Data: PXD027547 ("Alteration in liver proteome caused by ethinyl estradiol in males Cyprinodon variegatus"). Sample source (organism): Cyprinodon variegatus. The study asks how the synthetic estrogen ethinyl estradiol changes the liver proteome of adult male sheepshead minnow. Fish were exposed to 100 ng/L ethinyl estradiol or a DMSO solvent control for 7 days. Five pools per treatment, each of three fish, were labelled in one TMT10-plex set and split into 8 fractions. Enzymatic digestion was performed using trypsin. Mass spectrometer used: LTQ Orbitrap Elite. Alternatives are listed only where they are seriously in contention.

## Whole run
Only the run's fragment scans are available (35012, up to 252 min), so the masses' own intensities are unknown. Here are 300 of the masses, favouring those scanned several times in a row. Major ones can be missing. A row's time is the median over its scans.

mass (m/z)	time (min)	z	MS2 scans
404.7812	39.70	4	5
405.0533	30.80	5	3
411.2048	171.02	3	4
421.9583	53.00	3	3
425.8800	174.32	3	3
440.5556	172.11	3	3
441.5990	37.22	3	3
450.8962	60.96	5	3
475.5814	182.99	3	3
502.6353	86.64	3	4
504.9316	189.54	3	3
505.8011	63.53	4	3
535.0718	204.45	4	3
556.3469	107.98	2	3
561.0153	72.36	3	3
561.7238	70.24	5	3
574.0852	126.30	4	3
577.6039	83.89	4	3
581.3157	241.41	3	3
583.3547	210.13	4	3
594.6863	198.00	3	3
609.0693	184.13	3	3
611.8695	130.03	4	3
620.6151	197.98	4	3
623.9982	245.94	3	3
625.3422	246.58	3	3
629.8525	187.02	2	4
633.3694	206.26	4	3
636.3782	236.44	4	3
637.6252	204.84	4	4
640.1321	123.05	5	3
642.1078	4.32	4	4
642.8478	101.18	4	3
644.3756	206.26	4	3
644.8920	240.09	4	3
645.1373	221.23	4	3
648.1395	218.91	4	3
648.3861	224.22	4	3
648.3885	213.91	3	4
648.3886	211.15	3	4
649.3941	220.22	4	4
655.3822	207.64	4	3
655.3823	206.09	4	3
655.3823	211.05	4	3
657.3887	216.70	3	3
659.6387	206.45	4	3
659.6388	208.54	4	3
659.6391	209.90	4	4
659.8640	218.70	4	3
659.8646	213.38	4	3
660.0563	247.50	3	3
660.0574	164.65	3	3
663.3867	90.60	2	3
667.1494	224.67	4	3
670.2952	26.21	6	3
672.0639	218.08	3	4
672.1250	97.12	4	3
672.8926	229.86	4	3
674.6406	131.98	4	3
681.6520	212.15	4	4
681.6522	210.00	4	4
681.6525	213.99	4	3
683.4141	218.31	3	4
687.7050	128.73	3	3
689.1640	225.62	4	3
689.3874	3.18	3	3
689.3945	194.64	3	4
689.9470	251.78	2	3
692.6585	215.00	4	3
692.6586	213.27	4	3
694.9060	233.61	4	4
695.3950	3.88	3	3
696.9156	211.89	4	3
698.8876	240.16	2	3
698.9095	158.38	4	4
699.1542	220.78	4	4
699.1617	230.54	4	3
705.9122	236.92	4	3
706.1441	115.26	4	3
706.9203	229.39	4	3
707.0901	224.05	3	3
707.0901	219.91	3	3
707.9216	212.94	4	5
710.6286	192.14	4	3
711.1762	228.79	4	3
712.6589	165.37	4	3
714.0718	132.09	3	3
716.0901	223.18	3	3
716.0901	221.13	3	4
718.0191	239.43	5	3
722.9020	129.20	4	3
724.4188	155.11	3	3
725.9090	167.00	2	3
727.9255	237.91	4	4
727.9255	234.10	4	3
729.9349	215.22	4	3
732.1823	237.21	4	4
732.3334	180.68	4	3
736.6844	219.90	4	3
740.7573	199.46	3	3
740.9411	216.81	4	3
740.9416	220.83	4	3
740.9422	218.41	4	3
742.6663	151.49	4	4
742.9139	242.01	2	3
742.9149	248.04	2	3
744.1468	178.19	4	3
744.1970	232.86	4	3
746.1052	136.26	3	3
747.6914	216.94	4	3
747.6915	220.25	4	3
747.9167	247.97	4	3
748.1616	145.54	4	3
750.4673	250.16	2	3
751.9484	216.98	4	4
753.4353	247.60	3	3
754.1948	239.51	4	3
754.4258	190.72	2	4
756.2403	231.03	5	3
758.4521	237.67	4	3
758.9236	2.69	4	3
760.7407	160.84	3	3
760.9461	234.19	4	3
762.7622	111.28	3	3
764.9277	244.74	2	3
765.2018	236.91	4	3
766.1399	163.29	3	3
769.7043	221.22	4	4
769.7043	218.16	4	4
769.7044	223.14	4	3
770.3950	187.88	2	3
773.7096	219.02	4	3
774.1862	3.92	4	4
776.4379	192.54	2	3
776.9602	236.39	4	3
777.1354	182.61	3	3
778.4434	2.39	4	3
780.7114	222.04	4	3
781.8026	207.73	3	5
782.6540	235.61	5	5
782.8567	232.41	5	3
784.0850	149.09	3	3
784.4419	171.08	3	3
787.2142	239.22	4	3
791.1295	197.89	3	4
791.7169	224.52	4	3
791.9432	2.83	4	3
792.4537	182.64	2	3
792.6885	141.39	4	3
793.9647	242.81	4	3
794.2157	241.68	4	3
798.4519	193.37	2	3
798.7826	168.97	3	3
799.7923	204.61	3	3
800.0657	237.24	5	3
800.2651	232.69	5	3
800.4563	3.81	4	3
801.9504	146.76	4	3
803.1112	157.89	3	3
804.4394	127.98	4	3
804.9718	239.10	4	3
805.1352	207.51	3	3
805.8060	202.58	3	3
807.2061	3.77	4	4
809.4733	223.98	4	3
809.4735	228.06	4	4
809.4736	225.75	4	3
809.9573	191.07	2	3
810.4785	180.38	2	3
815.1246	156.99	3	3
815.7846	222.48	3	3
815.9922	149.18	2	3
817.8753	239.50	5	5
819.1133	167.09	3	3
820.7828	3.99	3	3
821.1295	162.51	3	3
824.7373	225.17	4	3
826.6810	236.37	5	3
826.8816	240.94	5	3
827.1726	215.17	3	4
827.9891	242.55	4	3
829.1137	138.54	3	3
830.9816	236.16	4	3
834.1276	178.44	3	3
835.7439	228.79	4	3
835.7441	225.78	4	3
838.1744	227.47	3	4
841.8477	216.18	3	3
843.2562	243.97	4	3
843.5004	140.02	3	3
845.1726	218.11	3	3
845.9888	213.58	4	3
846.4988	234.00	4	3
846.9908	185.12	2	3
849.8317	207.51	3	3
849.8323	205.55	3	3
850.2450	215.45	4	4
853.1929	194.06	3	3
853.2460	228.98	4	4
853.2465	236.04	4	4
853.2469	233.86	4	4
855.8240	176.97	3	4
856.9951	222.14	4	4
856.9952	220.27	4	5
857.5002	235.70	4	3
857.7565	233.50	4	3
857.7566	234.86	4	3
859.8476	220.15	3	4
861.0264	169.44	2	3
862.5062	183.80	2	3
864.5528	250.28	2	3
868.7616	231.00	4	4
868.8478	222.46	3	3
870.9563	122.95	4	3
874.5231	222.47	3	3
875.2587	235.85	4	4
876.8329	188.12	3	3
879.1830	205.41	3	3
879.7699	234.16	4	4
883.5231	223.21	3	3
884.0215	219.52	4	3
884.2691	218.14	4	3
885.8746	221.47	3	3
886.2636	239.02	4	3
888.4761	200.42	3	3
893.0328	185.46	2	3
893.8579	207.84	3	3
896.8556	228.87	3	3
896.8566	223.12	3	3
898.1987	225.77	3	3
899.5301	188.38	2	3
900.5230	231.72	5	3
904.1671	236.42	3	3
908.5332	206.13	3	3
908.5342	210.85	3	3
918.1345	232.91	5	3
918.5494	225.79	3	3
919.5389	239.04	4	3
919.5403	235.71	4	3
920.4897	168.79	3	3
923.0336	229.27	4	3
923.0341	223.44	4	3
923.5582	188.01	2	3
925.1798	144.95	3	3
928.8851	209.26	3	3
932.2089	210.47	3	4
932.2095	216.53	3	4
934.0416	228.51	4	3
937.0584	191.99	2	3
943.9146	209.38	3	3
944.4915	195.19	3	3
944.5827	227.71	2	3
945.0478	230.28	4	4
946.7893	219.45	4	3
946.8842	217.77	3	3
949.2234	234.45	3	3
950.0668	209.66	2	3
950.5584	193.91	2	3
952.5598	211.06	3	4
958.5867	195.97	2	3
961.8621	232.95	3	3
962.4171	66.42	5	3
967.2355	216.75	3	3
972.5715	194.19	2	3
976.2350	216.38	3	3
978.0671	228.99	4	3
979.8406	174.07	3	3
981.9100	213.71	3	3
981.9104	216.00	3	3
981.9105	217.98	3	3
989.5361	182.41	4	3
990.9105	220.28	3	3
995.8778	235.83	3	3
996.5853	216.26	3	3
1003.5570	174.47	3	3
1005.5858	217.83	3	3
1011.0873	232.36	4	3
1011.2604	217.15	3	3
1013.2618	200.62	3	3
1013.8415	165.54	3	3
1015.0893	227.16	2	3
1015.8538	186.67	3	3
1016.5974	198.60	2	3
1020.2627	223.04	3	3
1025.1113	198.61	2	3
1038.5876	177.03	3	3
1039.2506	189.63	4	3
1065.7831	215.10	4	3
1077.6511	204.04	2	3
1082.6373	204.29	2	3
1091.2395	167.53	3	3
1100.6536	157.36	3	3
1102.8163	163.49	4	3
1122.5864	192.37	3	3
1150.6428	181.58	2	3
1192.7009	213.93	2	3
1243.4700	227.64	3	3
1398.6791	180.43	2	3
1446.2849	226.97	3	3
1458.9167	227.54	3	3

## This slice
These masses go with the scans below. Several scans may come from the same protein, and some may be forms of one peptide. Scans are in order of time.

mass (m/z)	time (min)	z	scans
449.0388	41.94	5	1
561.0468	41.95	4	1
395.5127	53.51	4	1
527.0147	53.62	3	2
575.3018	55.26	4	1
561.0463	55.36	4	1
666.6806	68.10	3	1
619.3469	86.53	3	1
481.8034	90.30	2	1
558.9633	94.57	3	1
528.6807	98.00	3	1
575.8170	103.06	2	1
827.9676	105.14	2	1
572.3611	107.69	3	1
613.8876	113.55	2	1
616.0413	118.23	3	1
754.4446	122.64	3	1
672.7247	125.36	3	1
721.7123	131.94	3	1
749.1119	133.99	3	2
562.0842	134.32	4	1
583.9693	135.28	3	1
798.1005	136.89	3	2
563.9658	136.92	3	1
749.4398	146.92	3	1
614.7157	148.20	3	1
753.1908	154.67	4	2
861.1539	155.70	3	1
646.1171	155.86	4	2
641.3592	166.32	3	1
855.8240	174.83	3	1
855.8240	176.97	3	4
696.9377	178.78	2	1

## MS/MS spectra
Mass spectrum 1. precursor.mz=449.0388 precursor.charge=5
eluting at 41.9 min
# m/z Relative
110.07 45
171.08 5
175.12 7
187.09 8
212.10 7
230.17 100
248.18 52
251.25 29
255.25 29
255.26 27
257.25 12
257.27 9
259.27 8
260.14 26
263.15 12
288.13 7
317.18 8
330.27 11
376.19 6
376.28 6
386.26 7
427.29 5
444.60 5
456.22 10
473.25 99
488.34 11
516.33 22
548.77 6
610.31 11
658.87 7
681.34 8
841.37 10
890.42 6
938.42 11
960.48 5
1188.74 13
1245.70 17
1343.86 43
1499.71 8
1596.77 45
Likeliest peptide: [TMT6plex]-TWK[TMT6plex]PGSSTPC[Carbamidomethyl]AHPNSR (90%)
Source protein: phosphoenolpyruvate carboxykinase (GTP) (A0A3Q2FEZ2)
Explained peaks: whole tag at 230.17; y4 at 473.25; imm H at 110.07; y5 at 610.31; y8 at 938.42; y4-NH3 at 456.22; y7 at 841.37; y6 at 681.34; y1 at 175.12; y3 at 376.19

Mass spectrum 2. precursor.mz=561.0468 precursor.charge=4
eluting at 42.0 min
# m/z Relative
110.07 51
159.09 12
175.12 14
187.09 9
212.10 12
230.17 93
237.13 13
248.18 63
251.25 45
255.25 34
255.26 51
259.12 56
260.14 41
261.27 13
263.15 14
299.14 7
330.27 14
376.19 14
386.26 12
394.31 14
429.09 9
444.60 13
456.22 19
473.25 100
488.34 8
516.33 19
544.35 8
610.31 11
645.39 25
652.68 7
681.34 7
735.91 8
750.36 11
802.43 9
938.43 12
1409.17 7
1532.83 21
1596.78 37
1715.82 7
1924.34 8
The same neutral mass as scan 1, at another charge and at about the same time. Recurring here: that scan's y1, y3, y4, y5, y6 and y8.
Likeliest peptide: [TMT6plex]-TWK[TMT6plex]PGSSTPC[Carbamidomethyl]AHPNSR (90%)
Source protein: phosphoenolpyruvate carboxykinase (GTP) (A0A3Q2FEZ2)
Explained peaks: y4 at 473.25; whole tag at 230.17; imm H at 110.07; y4-NH3 at 456.22; y1 at 175.12; y3 at 376.19; y4 2+ at 237.13; imm W at 159.09; y8 at 938.43; y5 at 610.31; y6 at 681.34; internal PNS at 299.14

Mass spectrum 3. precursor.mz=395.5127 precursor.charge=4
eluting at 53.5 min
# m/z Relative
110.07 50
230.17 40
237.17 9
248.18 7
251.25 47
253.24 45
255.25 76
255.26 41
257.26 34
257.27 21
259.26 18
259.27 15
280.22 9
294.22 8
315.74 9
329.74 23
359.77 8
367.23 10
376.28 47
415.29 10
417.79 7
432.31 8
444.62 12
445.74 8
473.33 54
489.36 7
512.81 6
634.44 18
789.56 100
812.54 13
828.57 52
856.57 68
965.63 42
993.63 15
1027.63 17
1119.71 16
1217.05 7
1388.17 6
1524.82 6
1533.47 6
Likeliest peptide: [TMT6plex]-K[TMT6plex]APTHLPK[TMT6plex] (99%)
Source protein: phosphoenolpyruvate carboxykinase (GTP) (A0A3Q2FEZ2)
Explained peaks: b4 at 856.57; y2 at 473.33; a4 at 828.57; imm H at 110.07; y1 at 376.28; a5 at 965.63; whole tag at 230.17; b2 2+ at 329.74; b5 at 993.63; y2 2+ at 237.17; b1 2+ at 294.22

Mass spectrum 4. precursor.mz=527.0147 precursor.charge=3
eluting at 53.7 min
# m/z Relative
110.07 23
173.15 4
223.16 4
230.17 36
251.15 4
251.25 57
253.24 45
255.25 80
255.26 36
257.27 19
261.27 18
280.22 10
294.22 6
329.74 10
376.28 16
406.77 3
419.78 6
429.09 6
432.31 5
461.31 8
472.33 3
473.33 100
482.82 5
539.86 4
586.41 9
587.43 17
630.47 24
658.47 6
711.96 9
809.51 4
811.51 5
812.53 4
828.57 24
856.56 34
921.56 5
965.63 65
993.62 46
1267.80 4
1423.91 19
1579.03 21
Same neutral mass as scan 3, at another charge and at about the same time. Shared peaks include scan 3's b1 2+, b2 2+, b4, b5, y1 and y2.
Likeliest peptide: [TMT6plex]-K[TMT6plex]APTHLPK[TMT6plex] (99%)
Source protein: phosphoenolpyruvate carboxykinase (GTP) (A0A3Q2FEZ2)
Explained peaks: y2 at 473.33; a5 at 965.63; b5 at 993.62; whole tag at 230.17; b4 at 856.56; a4 at 828.57; a2 at 630.47; imm H at 110.07; prec at 1579.03; b1 at 587.43; y1 at 376.28; b2 2+ at 329.74; y3 at 586.41; b2 at 658.47; b4-H2O 2+ at 419.78; b1 2+ at 294.22; y6 at 921.56

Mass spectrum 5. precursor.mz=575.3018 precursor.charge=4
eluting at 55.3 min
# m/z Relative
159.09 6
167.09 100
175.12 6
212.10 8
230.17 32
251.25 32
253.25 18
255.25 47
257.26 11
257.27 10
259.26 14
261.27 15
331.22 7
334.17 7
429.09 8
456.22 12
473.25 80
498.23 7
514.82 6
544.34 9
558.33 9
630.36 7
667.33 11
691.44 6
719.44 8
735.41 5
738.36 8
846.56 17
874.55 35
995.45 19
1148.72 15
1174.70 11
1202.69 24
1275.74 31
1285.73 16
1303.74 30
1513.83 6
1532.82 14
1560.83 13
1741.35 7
Relative to scan 2, the neutral mass is about 57.02 Da heavier. The peaks in common include that scan's y1 and y4. Shifted by that mass: scan 2's y5 to 667.33, y6 to 738.36, y8 to 995.45.
Likeliest peptide: [TMT6plex]-TWK[TMT6plex]PGSSTPC[Carbamidomethyl]AH[Carbamidomethyl]PNSR (90%)
Source protein: phosphoenolpyruvate carboxykinase (GTP) (A0A3Q2FEZ2)
Explained peaks: y4 at 473.25; b3 at 874.55; whole tag at 230.17; a8 at 1275.74; b8 at 1303.74; b7 at 1202.69; y8 at 995.45; a3 at 846.56; b8-H2O at 1285.73; a10 at 1532.82; b10 at 1560.83; y4-NH3 at 456.22; y5 at 667.33; a7 at 1174.70; internal WK[TMT6plex] at 544.34; b6 2+ at 558.33; internal PN at 212.10; y6 at 738.36; b1 at 331.22; y8 2+ at 498.23; y5 2+ at 334.17; y1 at 175.12; imm W at 159.09; b5 2+ at 514.82

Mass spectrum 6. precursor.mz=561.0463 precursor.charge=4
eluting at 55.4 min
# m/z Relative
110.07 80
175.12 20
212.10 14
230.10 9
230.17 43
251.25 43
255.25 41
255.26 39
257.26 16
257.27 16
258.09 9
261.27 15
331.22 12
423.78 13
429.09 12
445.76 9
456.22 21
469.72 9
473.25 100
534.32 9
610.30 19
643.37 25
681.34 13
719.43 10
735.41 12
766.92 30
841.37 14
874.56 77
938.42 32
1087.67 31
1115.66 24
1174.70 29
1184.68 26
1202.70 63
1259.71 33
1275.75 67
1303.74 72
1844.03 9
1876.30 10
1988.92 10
The same neutral mass as scan 1, at another charge, but 13 min later. Shared peaks include that scan's y1, y4, y5, y6, y7 and y8.
Likeliest peptide: [TMT6plex]-TWK[TMT6plex]PGSSTPC[Carbamidomethyl]AHPNSR (99%)
Source protein: phosphoenolpyruvate carboxykinase (GTP) (A0A3Q2FEZ2)
Explained peaks: y4 at 473.25; imm H at 110.07; b3 at 874.56; b8 at 1303.74; a8 at 1275.75; b7 at 1202.70; whole tag at 230.17; y8 at 938.42; a6 at 1087.67; a7 at 1174.70; b7-H2O at 1184.68; b8-H2O 2+ at 643.37; b6 at 1115.66; y4-NH3 at 456.22; y1 at 175.12; y5 at 610.30; internal PN at 212.10; y7 at 841.37; y6 at 681.34; b1 at 331.22; y8 2+ at 469.72; internal PC[Carbamidomethyl] at 258.09; internal PC[Carbamidomethyl]-CO at 230.10

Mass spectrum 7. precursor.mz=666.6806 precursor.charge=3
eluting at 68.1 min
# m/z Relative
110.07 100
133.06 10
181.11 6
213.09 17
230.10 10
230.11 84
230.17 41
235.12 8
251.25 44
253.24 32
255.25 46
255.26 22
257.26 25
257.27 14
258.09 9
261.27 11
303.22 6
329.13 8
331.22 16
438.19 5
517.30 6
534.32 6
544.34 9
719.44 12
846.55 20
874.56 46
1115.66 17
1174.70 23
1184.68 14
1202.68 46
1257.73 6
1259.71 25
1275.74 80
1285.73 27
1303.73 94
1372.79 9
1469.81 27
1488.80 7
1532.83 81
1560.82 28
Compared with scan 6, this peptide measures about 243.14 Da lighter. Recurring here: scan 6's b1, b3, b6 and b8. Moved by the same mass: that scan's y4 to 230.11 (y2 here).
Likeliest peptide: [TMT6plex]-TWK[TMT6plex]PGSSTPC[Carbamidomethyl]AHPN (99%)
Source protein: phosphoenolpyruvate carboxykinase (GTP) (A0A3Q2FEZ2)
Explained peaks: imm H at 110.07; b8 at 1303.73; y2 at 230.11; a10 at 1532.83; a8 at 1275.74; b3 at 874.56; whole tag at 230.17; b10 at 1560.82; b8-H2O at 1285.73; a3 at 846.55; y2-NH3 at 213.09; b6 at 1115.66; b1 at 331.22; b7-H2O at 1184.68; y1 at 133.06; internal PC[Carbamidomethyl]-CO at 230.10; internal PC[Carbamidomethyl] at 258.09; internal PC[Carbamidomethyl]A at 329.13; internal HP at 235.12; b2 at 517.30; a1 at 303.22

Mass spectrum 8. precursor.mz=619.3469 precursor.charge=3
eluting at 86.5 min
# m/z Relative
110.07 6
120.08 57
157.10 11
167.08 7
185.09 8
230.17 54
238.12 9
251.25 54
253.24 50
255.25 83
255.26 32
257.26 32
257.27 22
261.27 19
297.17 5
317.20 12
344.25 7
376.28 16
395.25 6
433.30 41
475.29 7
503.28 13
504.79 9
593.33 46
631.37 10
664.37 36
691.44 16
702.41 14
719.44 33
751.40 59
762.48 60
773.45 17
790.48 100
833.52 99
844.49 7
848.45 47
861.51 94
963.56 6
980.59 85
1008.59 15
Likeliest peptide: [TMT6plex]-RYVAAAFPSAC[Carbamidomethyl]GK[TMT6plex] (99%)
Source protein: phosphoenolpyruvate carboxykinase (GTP) (A0A3Q2FEZ2)
Explained peaks: b5 at 790.48; a6 at 833.52; b6 at 861.51; a7 at 980.59; a5 at 762.48; y5 at 751.40; imm F at 120.08; whole tag at 230.17; y6 at 848.45; y3 at 593.33; y2 at 433.30; y4 at 664.37; b4 at 719.44; b5-NH3 at 773.45; y1 at 376.28; a4 at 691.44; b7 at 1008.59; b4-NH3 at 702.41; internal PS-CO at 157.10; b3-NH3 at 631.37; b7 2+ at 504.79; internal PS at 185.09; b6-NH3 at 844.49; internal PS-H2O at 167.08; y3 2+ at 297.17

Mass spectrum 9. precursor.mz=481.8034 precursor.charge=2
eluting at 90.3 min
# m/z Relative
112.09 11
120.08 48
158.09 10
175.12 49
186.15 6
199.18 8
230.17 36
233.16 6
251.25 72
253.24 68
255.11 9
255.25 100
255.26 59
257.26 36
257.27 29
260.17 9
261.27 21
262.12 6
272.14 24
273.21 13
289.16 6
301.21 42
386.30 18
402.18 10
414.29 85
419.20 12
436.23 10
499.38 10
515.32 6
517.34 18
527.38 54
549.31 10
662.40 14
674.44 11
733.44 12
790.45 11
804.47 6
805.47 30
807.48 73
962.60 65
Likeliest peptide: [TMT6plex]-AIIFGGR (98%)
Source protein: phosphoenolpyruvate carboxykinase (GTP) (A0A3Q2FEZ2)
Explained peaks: b2 at 414.29; prec at 962.60; b3 at 527.38; y1 at 175.12; imm F at 120.08; b1 at 301.21; whole tag at 230.17; y3-NH3 at 272.14; a2 at 386.30; y6 at 662.40; a1 at 273.21; y4-NH3 at 419.20; b4 at 674.44; imm R-NH3 at 112.09; y5 at 549.31; y4 at 436.23; a3 at 499.38; y1-NH3 at 158.09; internal FGG at 262.12; y3 at 289.16

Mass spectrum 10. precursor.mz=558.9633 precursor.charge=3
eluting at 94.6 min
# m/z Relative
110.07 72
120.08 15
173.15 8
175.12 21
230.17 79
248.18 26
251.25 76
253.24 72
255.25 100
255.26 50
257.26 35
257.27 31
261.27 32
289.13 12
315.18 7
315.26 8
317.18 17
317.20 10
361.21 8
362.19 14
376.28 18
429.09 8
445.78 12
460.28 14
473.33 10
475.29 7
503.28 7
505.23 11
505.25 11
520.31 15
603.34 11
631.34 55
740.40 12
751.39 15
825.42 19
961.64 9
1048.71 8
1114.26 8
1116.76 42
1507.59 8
Likeliest peptide: [TMT6plex]-SWQHGVFVGAAMR (99%)
Source protein: phosphoenolpyruvate carboxykinase (GTP) (A0A3Q2FEZ2)
Explained peaks: whole tag at 230.17; imm H at 110.07; b3 at 631.34; y1 at 175.12; b5 at 825.42; y7 at 751.39; imm F at 120.08; y2-NH3 at 289.13; y5 at 505.25; a3 at 603.34; b1 at 317.20; b2 at 503.28; a2 at 475.29

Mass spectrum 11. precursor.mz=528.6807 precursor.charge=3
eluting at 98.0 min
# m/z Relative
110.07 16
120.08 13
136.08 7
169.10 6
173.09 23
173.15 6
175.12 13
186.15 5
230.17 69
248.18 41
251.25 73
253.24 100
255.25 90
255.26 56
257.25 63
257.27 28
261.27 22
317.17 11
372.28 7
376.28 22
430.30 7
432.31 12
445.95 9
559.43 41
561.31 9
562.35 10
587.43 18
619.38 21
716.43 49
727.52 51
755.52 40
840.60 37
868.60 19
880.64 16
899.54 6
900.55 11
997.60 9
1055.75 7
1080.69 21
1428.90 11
Likeliest peptide: [TMT6plex]-K[TMT6plex]PALPGWK[TMT6plex] (99%)
Source protein: phosphoenolpyruvate carboxykinase (GTP) (A0A3Q2FEZ2)
Explained peaks: whole tag at 230.17; a3 at 727.52; y4 at 716.43; a1 at 559.43; b3 at 755.52; a4 at 840.60; y1 at 376.28; y3 at 619.38; b4 at 868.60; b1 at 587.43; y6 at 900.55; y2 at 562.35; y7 at 997.60

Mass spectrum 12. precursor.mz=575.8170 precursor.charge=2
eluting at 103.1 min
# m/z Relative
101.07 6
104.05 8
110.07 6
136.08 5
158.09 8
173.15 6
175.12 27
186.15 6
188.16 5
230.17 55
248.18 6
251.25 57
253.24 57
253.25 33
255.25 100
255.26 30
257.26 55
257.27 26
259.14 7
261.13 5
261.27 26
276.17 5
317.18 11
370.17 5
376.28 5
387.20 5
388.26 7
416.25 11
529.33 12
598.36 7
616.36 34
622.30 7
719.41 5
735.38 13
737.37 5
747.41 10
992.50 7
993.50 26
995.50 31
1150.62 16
Likeliest peptide: [TMT6plex]-WLSMQTR (99%)
Source protein: phosphoenolpyruvate carboxykinase (GTP) (A0A3Q2FEZ2)
Explained peaks: whole tag at 230.17; b3 at 616.36; y1 at 175.12; prec at 1150.62; y6 at 735.38; b2 at 529.33; b1 at 416.25; b4 at 747.41; y1-NH3 at 158.09; imm M at 104.05; a1 at 388.26; y5 at 622.30; b3-H2O at 598.36; y2-NH3 at 259.14; imm Q at 101.07; a4 at 719.41; y3-NH3 at 387.20; y2 at 276.17

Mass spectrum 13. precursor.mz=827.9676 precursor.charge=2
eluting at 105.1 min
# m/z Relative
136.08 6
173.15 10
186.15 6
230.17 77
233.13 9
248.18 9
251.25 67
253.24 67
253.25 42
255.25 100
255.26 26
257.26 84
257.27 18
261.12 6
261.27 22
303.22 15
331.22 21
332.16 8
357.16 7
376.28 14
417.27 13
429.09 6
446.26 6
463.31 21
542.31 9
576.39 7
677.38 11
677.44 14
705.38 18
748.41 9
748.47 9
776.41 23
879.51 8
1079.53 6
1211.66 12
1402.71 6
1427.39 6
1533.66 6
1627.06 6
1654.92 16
Likeliest peptide: [TMT6plex]-TNPYAMATISK[TMT6plex] (99%)
Source protein: phosphoenolpyruvate carboxykinase (GTP) (A0A3Q2FEZ2)
Explained peaks: whole tag at 230.17; b5 at 776.41; b1 at 331.22; y2 at 463.31; b4 at 705.38; prec at 1654.92; a1 at 303.22; y4 at 677.44; y1 at 376.28; a2 at 417.27; a4 at 677.38; a5 at 748.41; y5 at 748.47; b3 at 542.31; y6 at 879.51; internal PYA at 332.16; y3 at 576.39; imm Y at 136.08; b8 at 1079.53

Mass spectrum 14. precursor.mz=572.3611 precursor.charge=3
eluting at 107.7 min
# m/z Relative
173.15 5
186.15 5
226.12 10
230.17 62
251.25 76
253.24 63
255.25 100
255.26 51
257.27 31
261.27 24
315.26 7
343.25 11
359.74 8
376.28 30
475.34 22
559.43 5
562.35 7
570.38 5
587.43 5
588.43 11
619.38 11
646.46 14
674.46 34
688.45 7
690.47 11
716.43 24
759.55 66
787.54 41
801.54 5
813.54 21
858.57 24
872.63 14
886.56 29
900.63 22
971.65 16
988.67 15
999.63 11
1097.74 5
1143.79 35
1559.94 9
Against scan 11, the neutral mass is about 131.04 Da heavier. Shared peaks include that scan's y1, y2, y3 and y4. Shifted by that mass: scan 11's b3 to 886.56 (b4 here), b4 to 999.63 (b5 here).
Likeliest peptide: [TMT6plex]-MK[TMT6plex]PALPGWK[TMT6plex] (90%)
Source protein: phosphoenolpyruvate carboxykinase (GTP) (A0A3Q2FEZ2)
Explained peaks: whole tag at 230.17; y1 at 376.28; b4 at 886.56; y4 at 716.43; a4 at 858.57; a5 at 971.65; a2 at 690.47; y3 at 619.38; b5 at 999.63; b2 2+ at 359.74; y2 at 562.35

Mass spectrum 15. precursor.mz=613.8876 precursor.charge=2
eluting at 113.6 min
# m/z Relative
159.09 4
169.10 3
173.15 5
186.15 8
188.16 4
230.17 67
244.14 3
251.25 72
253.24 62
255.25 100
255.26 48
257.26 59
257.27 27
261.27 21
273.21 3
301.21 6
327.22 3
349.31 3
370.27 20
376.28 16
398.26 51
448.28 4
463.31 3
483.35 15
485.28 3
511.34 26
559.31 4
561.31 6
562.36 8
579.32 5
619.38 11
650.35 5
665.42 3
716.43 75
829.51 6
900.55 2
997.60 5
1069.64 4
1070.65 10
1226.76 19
Against scan 11, this peptide measures about 357.26 Da lighter. The peaks in common include scan 11's y1, y2, y3, y4 and y6. Moved by the same mass: that scan's b3 to 398.26 (b2 here), b4 to 511.34 (b3 here).
Likeliest peptide: [TMT6plex]-PALPGWK[TMT6plex] (99%)
Source protein: phosphoenolpyruvate carboxykinase (GTP) (A0A3Q2FEZ2)
Explained peaks: y4 at 716.43; whole tag at 230.17; b2 at 398.26; b3 at 511.34; a2 at 370.27; prec at 1226.76; y1 at 376.28; a3 at 483.35; y3 at 619.38; y2 at 562.36; y5 at 829.51; imm W at 159.09; b1 at 327.22; b5 at 665.42; y6 at 900.55

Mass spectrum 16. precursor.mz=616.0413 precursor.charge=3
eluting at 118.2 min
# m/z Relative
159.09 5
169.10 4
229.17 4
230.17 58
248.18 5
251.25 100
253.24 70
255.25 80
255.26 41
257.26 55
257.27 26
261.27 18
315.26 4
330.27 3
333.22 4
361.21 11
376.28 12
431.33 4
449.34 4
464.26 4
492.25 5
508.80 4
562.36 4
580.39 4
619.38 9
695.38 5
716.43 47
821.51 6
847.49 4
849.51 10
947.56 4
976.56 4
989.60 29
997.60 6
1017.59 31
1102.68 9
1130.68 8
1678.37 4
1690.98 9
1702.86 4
Against scan 14, this peptide measures about 131.04 Da heavier. Shared peaks include scan 14's y1, y2, y3 and y4. Moved by the same mass: that scan's b4 to 1017.59 (b5 here), b5 to 1130.68 (b6 here).
Likeliest peptide: [TMT6plex]-MMK[TMT6plex]PALPGWK[TMT6plex] (99%)
Source protein: phosphoenolpyruvate carboxykinase (GTP) (A0A3Q2FEZ2)
Explained peaks: whole tag at 230.17; y4 at 716.43; b5 at 1017.59; a5 at 989.60; y1 at 376.28; b1 at 361.21; b3 at 849.51; y3 at 619.38; a6 at 1102.68; b6 at 1130.68; a3 at 821.51; y7 at 997.60; imm W at 159.09; b2 at 492.25; y2 at 562.36; a1 at 333.22; a2 at 464.26

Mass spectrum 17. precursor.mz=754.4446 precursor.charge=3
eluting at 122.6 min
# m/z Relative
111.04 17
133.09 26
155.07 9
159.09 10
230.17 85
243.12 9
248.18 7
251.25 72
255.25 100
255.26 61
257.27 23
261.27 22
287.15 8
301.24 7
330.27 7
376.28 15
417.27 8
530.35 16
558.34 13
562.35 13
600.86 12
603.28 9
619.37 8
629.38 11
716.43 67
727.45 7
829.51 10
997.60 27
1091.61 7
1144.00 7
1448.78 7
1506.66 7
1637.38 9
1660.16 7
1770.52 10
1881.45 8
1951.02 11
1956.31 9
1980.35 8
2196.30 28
Compared with scan 16, the neutral mass is about 415.21 Da heavier. Recurring here: scan 16's y1, y2, y3, y4 and y7.
Likeliest peptide: [TMT6plex]-TNLAM[Oxidation]MK[TMT6plex]PALPGWK[TMT6plex] (55%); alternatively [TMT6plex]-TNLAMM[Oxidation]K[TMT6plex]PALPGWK[TMT6plex] (40%)
The doubt is over which residue is modified.
Source protein: phosphoenolpyruvate carboxykinase (GTP) (A0A3Q2FEZ2)
Explained peaks (top candidate): whole tag at 230.17; y4 at 716.43; y7 at 997.60; a3 at 530.35; y1 at 376.28; y2 at 562.35; b3 at 558.34; b4 at 629.38; y5 at 829.51; imm W at 159.09; y3 at 619.37; a2 at 417.27

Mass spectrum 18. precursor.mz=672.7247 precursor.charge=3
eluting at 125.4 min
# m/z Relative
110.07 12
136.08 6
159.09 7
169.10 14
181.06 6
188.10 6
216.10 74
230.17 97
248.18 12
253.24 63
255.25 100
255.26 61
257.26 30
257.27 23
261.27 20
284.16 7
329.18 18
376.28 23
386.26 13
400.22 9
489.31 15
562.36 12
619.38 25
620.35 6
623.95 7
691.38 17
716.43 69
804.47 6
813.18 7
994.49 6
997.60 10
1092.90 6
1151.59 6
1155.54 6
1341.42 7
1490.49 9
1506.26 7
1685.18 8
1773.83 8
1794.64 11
Against scan 16, the neutral mass is about 170.05 Da heavier. The peaks in common include that scan's y1, y2, y3, y4 and y7.
Likeliest peptide: TNLAMMK[TMT6plex]PALPGWK[TMT6plex] (99%)
Source protein: phosphoenolpyruvate carboxykinase (GTP) (A0A3Q2FEZ2)
Explained peaks: whole tag at 230.17; b2 at 216.10; y4 at 716.43; y3 at 619.38; y1 at 376.28; b3 at 329.18; internal AMMK[TMT6plex] at 691.38; y2 at 562.36; y7 at 997.60; b4 at 400.22; imm W at 159.09; internal MMK[TMT6plex] at 620.35; a2 at 188.10

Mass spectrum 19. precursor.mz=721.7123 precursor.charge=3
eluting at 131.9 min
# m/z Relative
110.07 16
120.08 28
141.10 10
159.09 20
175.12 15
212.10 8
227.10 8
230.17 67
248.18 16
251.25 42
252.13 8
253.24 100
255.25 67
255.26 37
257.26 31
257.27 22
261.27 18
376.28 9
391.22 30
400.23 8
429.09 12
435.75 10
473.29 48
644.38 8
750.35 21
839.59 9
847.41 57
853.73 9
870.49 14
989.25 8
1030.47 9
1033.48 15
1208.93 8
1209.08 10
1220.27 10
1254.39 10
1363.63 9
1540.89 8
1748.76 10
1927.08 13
Likeliest peptide: K[TMT6plex]DPATGAFLWPGFGENAR (75%); alternatively [TMT6plex]-KDPATGAFLWPGFGENAR (15%)
The doubt is over which residue is modified.
Source protein: phosphoenolpyruvate carboxykinase (GTP) (A0A3Q2FEZ2)
Explained peaks (top candidate): whole tag at 230.17; y8 at 847.41; b2 at 473.29; b6-H2O 2+ at 391.22; imm F at 120.08; y7 at 750.35; imm W at 159.09; y9 at 1033.48; y1 at 175.12; b7 at 870.49; b7 2+ at 435.75; b6 2+ at 400.23

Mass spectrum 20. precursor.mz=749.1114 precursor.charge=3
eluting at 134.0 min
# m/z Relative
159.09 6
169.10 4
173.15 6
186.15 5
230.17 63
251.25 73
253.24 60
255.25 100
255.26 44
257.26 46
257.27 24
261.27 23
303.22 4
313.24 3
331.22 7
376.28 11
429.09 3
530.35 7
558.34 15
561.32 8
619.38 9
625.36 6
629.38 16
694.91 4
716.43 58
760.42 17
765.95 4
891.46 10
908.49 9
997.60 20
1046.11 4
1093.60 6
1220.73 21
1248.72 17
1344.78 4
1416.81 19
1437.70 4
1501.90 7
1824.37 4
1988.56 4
Compared with scan 18, the neutral mass is about 229.16 Da heavier. The peaks in common include that scan's y1, y3, y4 and y7. Moved by the same mass: that scan's b3 to 558.34, b4 to 629.38.
Likeliest peptide: [TMT6plex]-TNLAMMK[TMT6plex]PALPGWK[TMT6plex] (99%)
Source protein: phosphoenolpyruvate carboxykinase (GTP) (A0A3Q2FEZ2)
Explained peaks: whole tag at 230.17; y4 at 716.43; a7 at 1220.73; y7 at 997.60; b9 at 1416.81; b5 at 760.42; b7 at 1248.72; b4 at 629.38; b3 at 558.34; y1 at 376.28; b6 at 891.46; y3 at 619.38; b1 at 331.22; a3 at 530.35; imm W at 159.09; a1 at 303.22

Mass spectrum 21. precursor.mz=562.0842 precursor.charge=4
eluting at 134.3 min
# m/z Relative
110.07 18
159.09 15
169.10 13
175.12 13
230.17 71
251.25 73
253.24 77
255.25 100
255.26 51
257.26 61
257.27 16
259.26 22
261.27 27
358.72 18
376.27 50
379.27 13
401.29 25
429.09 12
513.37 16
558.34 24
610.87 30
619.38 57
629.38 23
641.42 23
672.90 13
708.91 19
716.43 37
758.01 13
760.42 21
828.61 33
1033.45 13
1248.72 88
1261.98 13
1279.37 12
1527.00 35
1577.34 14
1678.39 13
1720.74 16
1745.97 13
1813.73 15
The same neutral mass as scan 20, in a different charge state and at about the same time. Shared peaks include scan 20's b3, b4, b5, b7, y1, y3 and y4.
Likeliest peptide: [TMT6plex]-TNLAMMK[TMT6plex]PALPGWK[TMT6plex] (99%)
Source protein: phosphoenolpyruvate carboxykinase (GTP) (A0A3Q2FEZ2)
Explained peaks: b7 at 1248.72; whole tag at 230.17; y3 at 619.38; y1 at 376.27; y4 at 716.43; b3 at 558.34; b4 at 629.38; b5 at 760.42; b9 2+ at 708.91; y4 2+ at 358.72; imm W at 159.09

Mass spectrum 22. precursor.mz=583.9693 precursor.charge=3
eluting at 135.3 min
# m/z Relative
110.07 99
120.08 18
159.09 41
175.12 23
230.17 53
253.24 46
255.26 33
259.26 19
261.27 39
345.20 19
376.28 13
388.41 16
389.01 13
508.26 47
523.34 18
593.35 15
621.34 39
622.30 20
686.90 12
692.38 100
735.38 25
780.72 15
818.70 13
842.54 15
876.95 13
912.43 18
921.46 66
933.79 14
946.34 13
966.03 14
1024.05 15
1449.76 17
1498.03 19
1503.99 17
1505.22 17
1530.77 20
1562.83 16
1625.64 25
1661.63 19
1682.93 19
Relative to scan 12, this peptide measures about 599.27 Da heavier. Shared peaks include scan 12's y1, y5 and y6.
Likeliest peptide: [TMT6plex]-DYLAHWLSMQTR (99%)
Source protein: phosphoenolpyruvate carboxykinase (GTP) (A0A3Q2FEZ2)
Explained peaks: b4 at 692.38; imm H at 110.07; y7 at 921.46; whole tag at 230.17; b2 at 508.26; imm W at 159.09; b3 at 621.34; y6 at 735.38; y1 at 175.12; y5 at 622.30; b1 at 345.20; a3 at 593.35

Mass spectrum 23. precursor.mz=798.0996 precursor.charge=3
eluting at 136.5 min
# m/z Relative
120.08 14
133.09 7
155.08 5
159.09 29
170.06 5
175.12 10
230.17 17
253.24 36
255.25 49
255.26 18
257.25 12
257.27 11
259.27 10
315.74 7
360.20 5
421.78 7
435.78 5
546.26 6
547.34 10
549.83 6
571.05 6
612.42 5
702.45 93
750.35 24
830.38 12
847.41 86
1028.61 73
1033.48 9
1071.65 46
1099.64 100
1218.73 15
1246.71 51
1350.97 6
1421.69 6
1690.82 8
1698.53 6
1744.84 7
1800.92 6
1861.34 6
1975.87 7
Likeliest peptide: [TMT6plex]-K[TMT6plex]DPATGAFLWPGFGENAR (99%)
Source protein: phosphoenolpyruvate carboxykinase (GTP) (A0A3Q2FEZ2)
Explained peaks: b7 at 1099.64; b2 at 702.45; y8 at 847.41; b6 at 1028.61; b8 at 1246.71; a7 at 1071.65; imm W at 159.09; y7 at 750.35; whole tag at 230.17; a8 at 1218.73; imm F at 120.08; y8-NH3 at 830.38; y1 at 175.12; y9 at 1033.48; y16 at 1690.82; y5 at 546.26; y13 at 1421.69; internal PG at 155.08; b4 2+ at 435.78; y3 at 360.20

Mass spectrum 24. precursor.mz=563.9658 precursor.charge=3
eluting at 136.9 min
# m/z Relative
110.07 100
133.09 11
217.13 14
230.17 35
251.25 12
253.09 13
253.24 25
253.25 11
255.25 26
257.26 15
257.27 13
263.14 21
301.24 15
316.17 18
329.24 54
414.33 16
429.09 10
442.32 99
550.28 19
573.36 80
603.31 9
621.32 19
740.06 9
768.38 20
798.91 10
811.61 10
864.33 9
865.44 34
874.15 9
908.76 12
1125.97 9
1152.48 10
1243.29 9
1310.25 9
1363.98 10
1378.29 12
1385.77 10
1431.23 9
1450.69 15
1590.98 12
Likeliest peptide: [TMT6plex]-VIMHDPFAMRPF (99%)
Source protein: phosphoenolpyruvate carboxykinase (GTP) (A0A3Q2FEZ2)
Explained peaks: imm H at 110.07; b2 at 442.32; b3 at 573.36; b1 at 329.24; whole tag at 230.17; y7 at 865.44; y2 at 263.14; y6 at 768.38; y5 at 621.32; y4 at 550.28; internal PFA at 316.17; a2 at 414.33; a1 at 301.24; internal HD at 253.09; internal PFAMR at 603.31

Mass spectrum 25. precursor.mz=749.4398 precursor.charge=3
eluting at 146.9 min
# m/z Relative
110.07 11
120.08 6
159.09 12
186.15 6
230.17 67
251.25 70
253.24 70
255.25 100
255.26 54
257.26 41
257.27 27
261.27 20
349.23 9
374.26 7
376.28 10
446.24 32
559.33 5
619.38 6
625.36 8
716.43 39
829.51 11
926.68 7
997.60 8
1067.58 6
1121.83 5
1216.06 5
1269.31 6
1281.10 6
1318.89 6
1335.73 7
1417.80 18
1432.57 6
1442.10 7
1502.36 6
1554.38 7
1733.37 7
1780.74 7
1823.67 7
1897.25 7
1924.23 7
Compared with scan 20, this peptide measures about 0.99 Da heavier. Recurring here: scan 20's y1, y3, y4 and y7. Moved by the same mass: scan 20's b3 to 559.33, b9 to 1417.80.
Likeliest peptide: [TMT6plex]-TN[Deamidated]LAMMK[TMT6plex]PALPGWK[TMT6plex] (98%)
Source protein: phosphoenolpyruvate carboxykinase (GTP) (A0A3Q2FEZ2)
Explained peaks: whole tag at 230.17; y4 at 716.43; b2 at 446.24; b9 at 1417.80; imm W at 159.09; y5 at 829.51; y1 at 376.28; b7 2+ at 625.36; y7 at 997.60; y3 at 619.38; b3 at 559.33

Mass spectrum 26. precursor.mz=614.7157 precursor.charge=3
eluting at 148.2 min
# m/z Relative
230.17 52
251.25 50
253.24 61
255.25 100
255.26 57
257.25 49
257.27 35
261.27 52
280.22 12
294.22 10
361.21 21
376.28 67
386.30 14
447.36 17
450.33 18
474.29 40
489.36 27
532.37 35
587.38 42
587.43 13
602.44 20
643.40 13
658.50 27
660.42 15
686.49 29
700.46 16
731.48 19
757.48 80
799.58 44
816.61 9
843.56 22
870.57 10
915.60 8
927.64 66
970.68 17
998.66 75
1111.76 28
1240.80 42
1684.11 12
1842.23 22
Likeliest peptide: [TMT6plex]-MLILGITNPQGVK[TMT6plex] (99%)
Source protein: phosphoenolpyruvate carboxykinase (GTP) (A0A3Q2FEZ2)
Explained peaks: b5 at 757.48; y1 at 376.28; whole tag at 230.17; b3 at 587.38; b2 at 474.29; y3 at 532.37; b1 at 361.21; b4 at 700.46; y4 at 660.42; y4-NH3 at 643.40; b6 at 870.57

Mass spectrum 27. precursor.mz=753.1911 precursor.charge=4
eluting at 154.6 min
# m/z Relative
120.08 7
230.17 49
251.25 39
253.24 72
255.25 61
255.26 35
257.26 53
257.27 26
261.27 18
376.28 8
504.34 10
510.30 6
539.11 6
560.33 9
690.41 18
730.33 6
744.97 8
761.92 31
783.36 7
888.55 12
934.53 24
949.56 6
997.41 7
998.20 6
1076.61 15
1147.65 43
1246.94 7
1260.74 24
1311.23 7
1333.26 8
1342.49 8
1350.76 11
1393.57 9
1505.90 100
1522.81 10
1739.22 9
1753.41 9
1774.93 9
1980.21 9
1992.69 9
Likeliest peptide: [TMT6plex]-SK[TMT6plex]VDMGALFDVPK[TMT6plex]PFWQK[TMT6plex] (99%)
Source protein: phosphoenolpyruvate carboxykinase (GTP) (A0A3Q2FEZ2)
Explained peaks: whole tag at 230.17; b7 at 1147.65; b10 2+ at 761.92; b8 at 1260.74; y5 at 934.53; y3 at 690.41; b6 at 1076.61; b4 at 888.55; b10 at 1522.81; y2 at 504.34; y1 at 376.28; imm F at 120.08; b5 2+ at 510.30

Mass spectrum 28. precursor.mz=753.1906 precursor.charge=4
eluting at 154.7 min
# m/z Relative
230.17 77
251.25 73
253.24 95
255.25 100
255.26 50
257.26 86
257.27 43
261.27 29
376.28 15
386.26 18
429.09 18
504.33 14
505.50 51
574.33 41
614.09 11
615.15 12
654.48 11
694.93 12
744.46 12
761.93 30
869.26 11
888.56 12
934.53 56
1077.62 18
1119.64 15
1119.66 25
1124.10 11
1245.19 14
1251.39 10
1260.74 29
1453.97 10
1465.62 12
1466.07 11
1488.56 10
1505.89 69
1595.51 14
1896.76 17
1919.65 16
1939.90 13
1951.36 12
Same precursor as scan 27 and at about the same time. The peaks in common include scan 27's b4, b8, b10 2+, y1, y2 and y5.
Likeliest peptide: [TMT6plex]-SK[TMT6plex]VDMGALFDVPK[TMT6plex]PFWQK[TMT6plex] (90%)
Source protein: phosphoenolpyruvate carboxykinase (GTP) (A0A3Q2FEZ2)
Explained peaks: whole tag at 230.17; y5 at 934.53; b7 2+ at 574.33; b10 2+ at 761.93; b8 at 1260.74; y1 at 376.28; y2 at 504.33; b16-NH3 2+ at 1245.19; b4 at 888.56; y7 2+ at 694.93; y8 2+ at 744.46

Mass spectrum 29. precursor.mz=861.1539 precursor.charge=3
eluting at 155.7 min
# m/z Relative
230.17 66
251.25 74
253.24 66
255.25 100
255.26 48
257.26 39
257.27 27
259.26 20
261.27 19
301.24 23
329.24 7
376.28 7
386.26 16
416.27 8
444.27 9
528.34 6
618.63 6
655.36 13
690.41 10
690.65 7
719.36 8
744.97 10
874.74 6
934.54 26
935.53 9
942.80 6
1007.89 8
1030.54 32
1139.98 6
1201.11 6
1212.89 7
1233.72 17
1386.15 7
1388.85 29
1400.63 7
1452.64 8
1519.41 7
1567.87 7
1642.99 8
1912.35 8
Relative to scan 27, the neutral mass is about 428.30 Da lighter. Recurring here: scan 27's y1, y3 and y5. Shifted by that mass: scan 27's b7 to 719.36 (b5 here).
Likeliest peptide: [TMT6plex]-VDM[Oxidation]GALFDVPK[TMT6plex]PFWQK[TMT6plex] (90%)
Source protein: phosphoenolpyruvate carboxykinase (GTP) (A0A3Q2FEZ2)
Explained peaks: whole tag at 230.17; b8-CH4SO at 1030.54; y7 at 1388.85; y5 at 934.54; a1 at 301.24; b5-CH4SO at 655.36; y3 at 690.41; b2 at 444.27; a2 at 416.27; b5 at 719.36; b1 at 329.24; y1 at 376.28

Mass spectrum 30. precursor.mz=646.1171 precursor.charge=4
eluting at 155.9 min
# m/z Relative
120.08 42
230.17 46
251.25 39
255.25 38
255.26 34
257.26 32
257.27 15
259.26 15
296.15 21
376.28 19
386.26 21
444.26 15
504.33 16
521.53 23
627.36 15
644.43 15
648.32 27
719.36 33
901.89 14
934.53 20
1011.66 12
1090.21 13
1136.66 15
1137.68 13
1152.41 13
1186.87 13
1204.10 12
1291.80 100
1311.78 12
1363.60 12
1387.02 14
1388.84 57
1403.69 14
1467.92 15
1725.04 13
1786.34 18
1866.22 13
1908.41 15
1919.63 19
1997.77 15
The same neutral mass as scan 29, at another charge and at about the same time. Shared peaks include scan 29's b2, b5, y1, y5 and y7.
Likeliest peptide: [TMT6plex]-VDM[Oxidation]GALFDVPK[TMT6plex]PFWQK[TMT6plex] (99%)
Source protein: phosphoenolpyruvate carboxykinase (GTP) (A0A3Q2FEZ2)
Explained peaks: y6 at 1291.80; y7 at 1388.84; whole tag at 230.17; imm F at 120.08; b5 at 719.36; b4 at 648.32; y5 at 934.53; y1 at 376.28; y2 at 504.33; b2 at 444.26

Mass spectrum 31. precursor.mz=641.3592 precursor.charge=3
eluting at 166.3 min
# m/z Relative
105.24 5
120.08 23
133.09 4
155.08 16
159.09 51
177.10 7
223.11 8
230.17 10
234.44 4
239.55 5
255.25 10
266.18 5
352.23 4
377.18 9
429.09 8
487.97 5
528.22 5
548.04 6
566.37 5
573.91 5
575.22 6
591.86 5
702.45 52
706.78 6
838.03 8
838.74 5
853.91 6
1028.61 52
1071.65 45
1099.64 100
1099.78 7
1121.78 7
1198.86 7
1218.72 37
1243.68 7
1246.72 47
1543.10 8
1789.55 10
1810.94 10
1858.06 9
Compared with scan 23, the neutral mass is about 470.22 Da lighter. The peaks in common include scan 23's b2, b6, b7 and b8. Shifted by that mass: that scan's y8 to 377.18 (y4 here).
Likeliest peptide: [TMT6plex]-K[TMT6plex]DPATGAFLWPGFG (65%)
Source protein: phosphoenolpyruvate carboxykinase (GTP) (A0A3Q2FEZ2), if the peptide is right
Explained peaks: b7 at 1099.64; b6 at 1028.61; b2 at 702.45; imm W at 159.09; b8 at 1246.72; a7 at 1071.65; a8 at 1218.72; imm F at 120.08; internal PG at 155.08; whole tag at 230.17; y4 at 377.18; y2 at 223.11

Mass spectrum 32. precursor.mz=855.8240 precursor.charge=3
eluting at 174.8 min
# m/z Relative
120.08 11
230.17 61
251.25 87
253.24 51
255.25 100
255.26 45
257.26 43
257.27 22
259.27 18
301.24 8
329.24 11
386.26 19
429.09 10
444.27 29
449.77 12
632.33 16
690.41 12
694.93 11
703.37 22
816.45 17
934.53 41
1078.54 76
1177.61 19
Relative to scan 30, the neutral mass is about 15.99 Da lighter. Recurring here: scan 30's b2 and y5. Moved by the same mass: scan 30's b4 to 632.33, b5 to 703.37.
Likeliest peptide: [TMT6plex]-VDMGALFDVPK[TMT6plex]PFWQK[TMT6plex] (99%)
Source protein: phosphoenolpyruvate carboxykinase (GTP) (A0A3Q2FEZ2)
Explained peaks: b8 at 1078.54; whole tag at 230.17; y5 at 934.53; b2 at 444.27; b5 at 703.37; b9 at 1177.61; b6 at 816.45; b4 at 632.33; y3 at 690.41; y7 2+ at 694.93; imm F at 120.08; b1 at 329.24; a1 at 301.24

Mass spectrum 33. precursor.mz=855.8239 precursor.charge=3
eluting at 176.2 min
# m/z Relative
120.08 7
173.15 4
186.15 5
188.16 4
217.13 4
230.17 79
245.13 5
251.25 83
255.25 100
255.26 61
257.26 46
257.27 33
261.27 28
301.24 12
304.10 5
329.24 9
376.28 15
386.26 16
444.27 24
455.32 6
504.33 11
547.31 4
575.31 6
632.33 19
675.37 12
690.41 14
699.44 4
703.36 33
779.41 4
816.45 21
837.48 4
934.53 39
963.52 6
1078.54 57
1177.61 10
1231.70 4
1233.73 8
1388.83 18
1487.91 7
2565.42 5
Same precursor as scan 32. Shared peaks include scan 32's b2, b4, b5, b6, b8, b9, y3 and y5.
Likeliest peptide: [TMT6plex]-VDMGALFDVPK[TMT6plex]PFWQK[TMT6plex] (99%)
Source protein: phosphoenolpyruvate carboxykinase (GTP) (A0A3Q2FEZ2)
Explained peaks: whole tag at 230.17; b8 at 1078.54; y5 at 934.53; b5 at 703.36; b2 at 444.27; b6 at 816.45; b4 at 632.33; y1 at 376.28; y3 at 690.41; a5 at 675.37; a1 at 301.24; y2 at 504.33; b9 at 1177.61; b1 at 329.24; y8 at 1487.91; imm F at 120.08; b7 at 963.52; b3 at 575.31; internal DMG at 304.10; internal PK[TMT6plex]PF at 699.44; y4 at 837.48; a3 at 547.31

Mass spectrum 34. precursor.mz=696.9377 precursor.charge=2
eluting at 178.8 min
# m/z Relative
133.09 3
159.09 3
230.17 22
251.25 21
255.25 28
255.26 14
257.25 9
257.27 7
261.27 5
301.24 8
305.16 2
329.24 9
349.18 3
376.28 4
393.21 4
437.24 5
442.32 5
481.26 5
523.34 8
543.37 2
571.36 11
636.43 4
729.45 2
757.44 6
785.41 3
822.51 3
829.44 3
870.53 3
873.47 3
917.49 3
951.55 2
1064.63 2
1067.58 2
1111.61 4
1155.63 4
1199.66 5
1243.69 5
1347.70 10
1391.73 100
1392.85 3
Likeliest peptide: [TMT6plex]-VLEWIFK[TMT6plex] (99%)
Source protein: phosphoenolpyruvate carboxykinase (GTP) (A0A3Q2FEZ2)
Explained peaks: whole tag at 230.17; b3 at 571.36; b1 at 329.24; y2 at 523.34; a1 at 301.24; b4 at 757.44; b2 at 442.32; y1 at 376.28; y3 at 636.43; imm W at 159.09; y4 at 822.51; b5 at 870.53; a3 at 543.37; a4 at 729.45; y6 at 1064.63; y5 at 951.55

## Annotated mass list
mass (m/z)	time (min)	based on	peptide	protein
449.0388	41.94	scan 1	[TMT6plex]-TWK[TMT6plex]PGSSTPC[Carbamidomethyl]AHPNSR	phosphoenolpyruvate carboxykinase (GTP) (A0A3Q2FEZ2)
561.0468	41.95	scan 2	[TMT6plex]-TWK[TMT6plex]PGSSTPC[Carbamidomethyl]AHPNSR	phosphoenolpyruvate carboxykinase (GTP) (A0A3Q2FEZ2)
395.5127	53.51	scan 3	[TMT6plex]-K[TMT6plex]APTHLPK[TMT6plex]	phosphoenolpyruvate carboxykinase (GTP) (A0A3Q2FEZ2)
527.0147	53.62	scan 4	[TMT6plex]-K[TMT6plex]APTHLPK[TMT6plex]	phosphoenolpyruvate carboxykinase (GTP) (A0A3Q2FEZ2)
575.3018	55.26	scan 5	[TMT6plex]-TWK[TMT6plex]PGSSTPC[Carbamidomethyl]AH[Carbamidomethyl]PNSR	phosphoenolpyruvate carboxykinase (GTP) (A0A3Q2FEZ2)
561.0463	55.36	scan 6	[TMT6plex]-TWK[TMT6plex]PGSSTPC[Carbamidomethyl]AHPNSR	phosphoenolpyruvate carboxykinase (GTP) (A0A3Q2FEZ2)
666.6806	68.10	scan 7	[TMT6plex]-TWK[TMT6plex]PGSSTPC[Carbamidomethyl]AHPN	phosphoenolpyruvate carboxykinase (GTP) (A0A3Q2FEZ2)
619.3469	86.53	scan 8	[TMT6plex]-RYVAAAFPSAC[Carbamidomethyl]GK[TMT6plex]	phosphoenolpyruvate carboxykinase (GTP) (A0A3Q2FEZ2)
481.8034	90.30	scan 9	[TMT6plex]-AIIFGGR	phosphoenolpyruvate carboxykinase (GTP) (A0A3Q2FEZ2)
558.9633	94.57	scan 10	[TMT6plex]-SWQHGVFVGAAMR	phosphoenolpyruvate carboxykinase (GTP) (A0A3Q2FEZ2)
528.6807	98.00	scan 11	[TMT6plex]-K[TMT6plex]PALPGWK[TMT6plex]	phosphoenolpyruvate carboxykinase (GTP) (A0A3Q2FEZ2)
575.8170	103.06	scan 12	[TMT6plex]-WLSMQTR	phosphoenolpyruvate carboxykinase (GTP) (A0A3Q2FEZ2)
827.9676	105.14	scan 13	[TMT6plex]-TNPYAMATISK[TMT6plex]	phosphoenolpyruvate carboxykinase (GTP) (A0A3Q2FEZ2)
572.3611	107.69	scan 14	[TMT6plex]-MK[TMT6plex]PALPGWK[TMT6plex]	phosphoenolpyruvate carboxykinase (GTP) (A0A3Q2FEZ2)
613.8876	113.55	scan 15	[TMT6plex]-PALPGWK[TMT6plex]	phosphoenolpyruvate carboxykinase (GTP) (A0A3Q2FEZ2)
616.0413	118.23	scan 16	[TMT6plex]-MMK[TMT6plex]PALPGWK[TMT6plex]	phosphoenolpyruvate carboxykinase (GTP) (A0A3Q2FEZ2)
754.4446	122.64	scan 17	[TMT6plex]-TNLAM[Oxidation]MK[TMT6plex]PALPGWK[TMT6plex] (site uncertain)	phosphoenolpyruvate carboxykinase (GTP) (A0A3Q2FEZ2)
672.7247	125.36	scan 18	TNLAMMK[TMT6plex]PALPGWK[TMT6plex]	phosphoenolpyruvate carboxykinase (GTP) (A0A3Q2FEZ2)
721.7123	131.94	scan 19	K[TMT6plex]DPATGAFLWPGFGENAR (site uncertain)	phosphoenolpyruvate carboxykinase (GTP) (A0A3Q2FEZ2)
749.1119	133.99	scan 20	[TMT6plex]-TNLAMMK[TMT6plex]PALPGWK[TMT6plex]	phosphoenolpyruvate carboxykinase (GTP) (A0A3Q2FEZ2)
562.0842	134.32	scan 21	[TMT6plex]-TNLAMMK[TMT6plex]PALPGWK[TMT6plex]	phosphoenolpyruvate carboxykinase (GTP) (A0A3Q2FEZ2)
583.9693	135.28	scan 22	[TMT6plex]-DYLAHWLSMQTR	phosphoenolpyruvate carboxykinase (GTP) (A0A3Q2FEZ2)
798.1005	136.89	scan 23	[TMT6plex]-K[TMT6plex]DPATGAFLWPGFGENAR	phosphoenolpyruvate carboxykinase (GTP) (A0A3Q2FEZ2)
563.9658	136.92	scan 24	[TMT6plex]-VIMHDPFAMRPF	phosphoenolpyruvate carboxykinase (GTP) (A0A3Q2FEZ2)
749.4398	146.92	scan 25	[TMT6plex]-TN[Deamidated]LAMMK[TMT6plex]PALPGWK[TMT6plex]	phosphoenolpyruvate carboxykinase (GTP) (A0A3Q2FEZ2)
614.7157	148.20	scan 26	[TMT6plex]-MLILGITNPQGVK[TMT6plex]	phosphoenolpyruvate carboxykinase (GTP) (A0A3Q2FEZ2)
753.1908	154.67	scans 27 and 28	[TMT6plex]-SK[TMT6plex]VDMGALFDVPK[TMT6plex]PFWQK[TMT6plex]	phosphoenolpyruvate carboxykinase (GTP) (A0A3Q2FEZ2)
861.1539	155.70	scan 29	[TMT6plex]-VDM[Oxidation]GALFDVPK[TMT6plex]PFWQK[TMT6plex]	phosphoenolpyruvate carboxykinase (GTP) (A0A3Q2FEZ2)
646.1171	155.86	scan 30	[TMT6plex]-VDM[Oxidation]GALFDVPK[TMT6plex]PFWQK[TMT6plex]	phosphoenolpyruvate carboxykinase (GTP) (A0A3Q2FEZ2)
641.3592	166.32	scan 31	[TMT6plex]-K[TMT6plex]DPATGAFLWPGFG (uncertain)	phosphoenolpyruvate carboxykinase (GTP) (A0A3Q2FEZ2), if the peptide is right
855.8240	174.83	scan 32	[TMT6plex]-VDMGALFDVPK[TMT6plex]PFWQK[TMT6plex]	phosphoenolpyruvate carboxykinase (GTP) (A0A3Q2FEZ2)
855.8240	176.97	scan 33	[TMT6plex]-VDMGALFDVPK[TMT6plex]PFWQK[TMT6plex]	phosphoenolpyruvate carboxykinase (GTP) (A0A3Q2FEZ2)
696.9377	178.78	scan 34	[TMT6plex]-VLEWIFK[TMT6plex]	phosphoenolpyruvate carboxykinase (GTP) (A0A3Q2FEZ2)

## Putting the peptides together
- Scans 1, 2, 3, 4, 5, 6, 7, 8, 9, 10, 11, 12, 13, 14, 15, 16, 17, 18, 19, 20, 21, 22, 23, 24, 25, 26, 27, 28, 29, 30, 32, 33 and 34: 20 peptides of phosphoenolpyruvate carboxykinase (GTP) (A0A3Q2FEZ2). These scans cover residues 274-313, 352-362, 398-413, 438-444, 457-469, 482-493, 500-519, 528-552 and 584-601 of its 635 residues. Scan 31 may belong here too.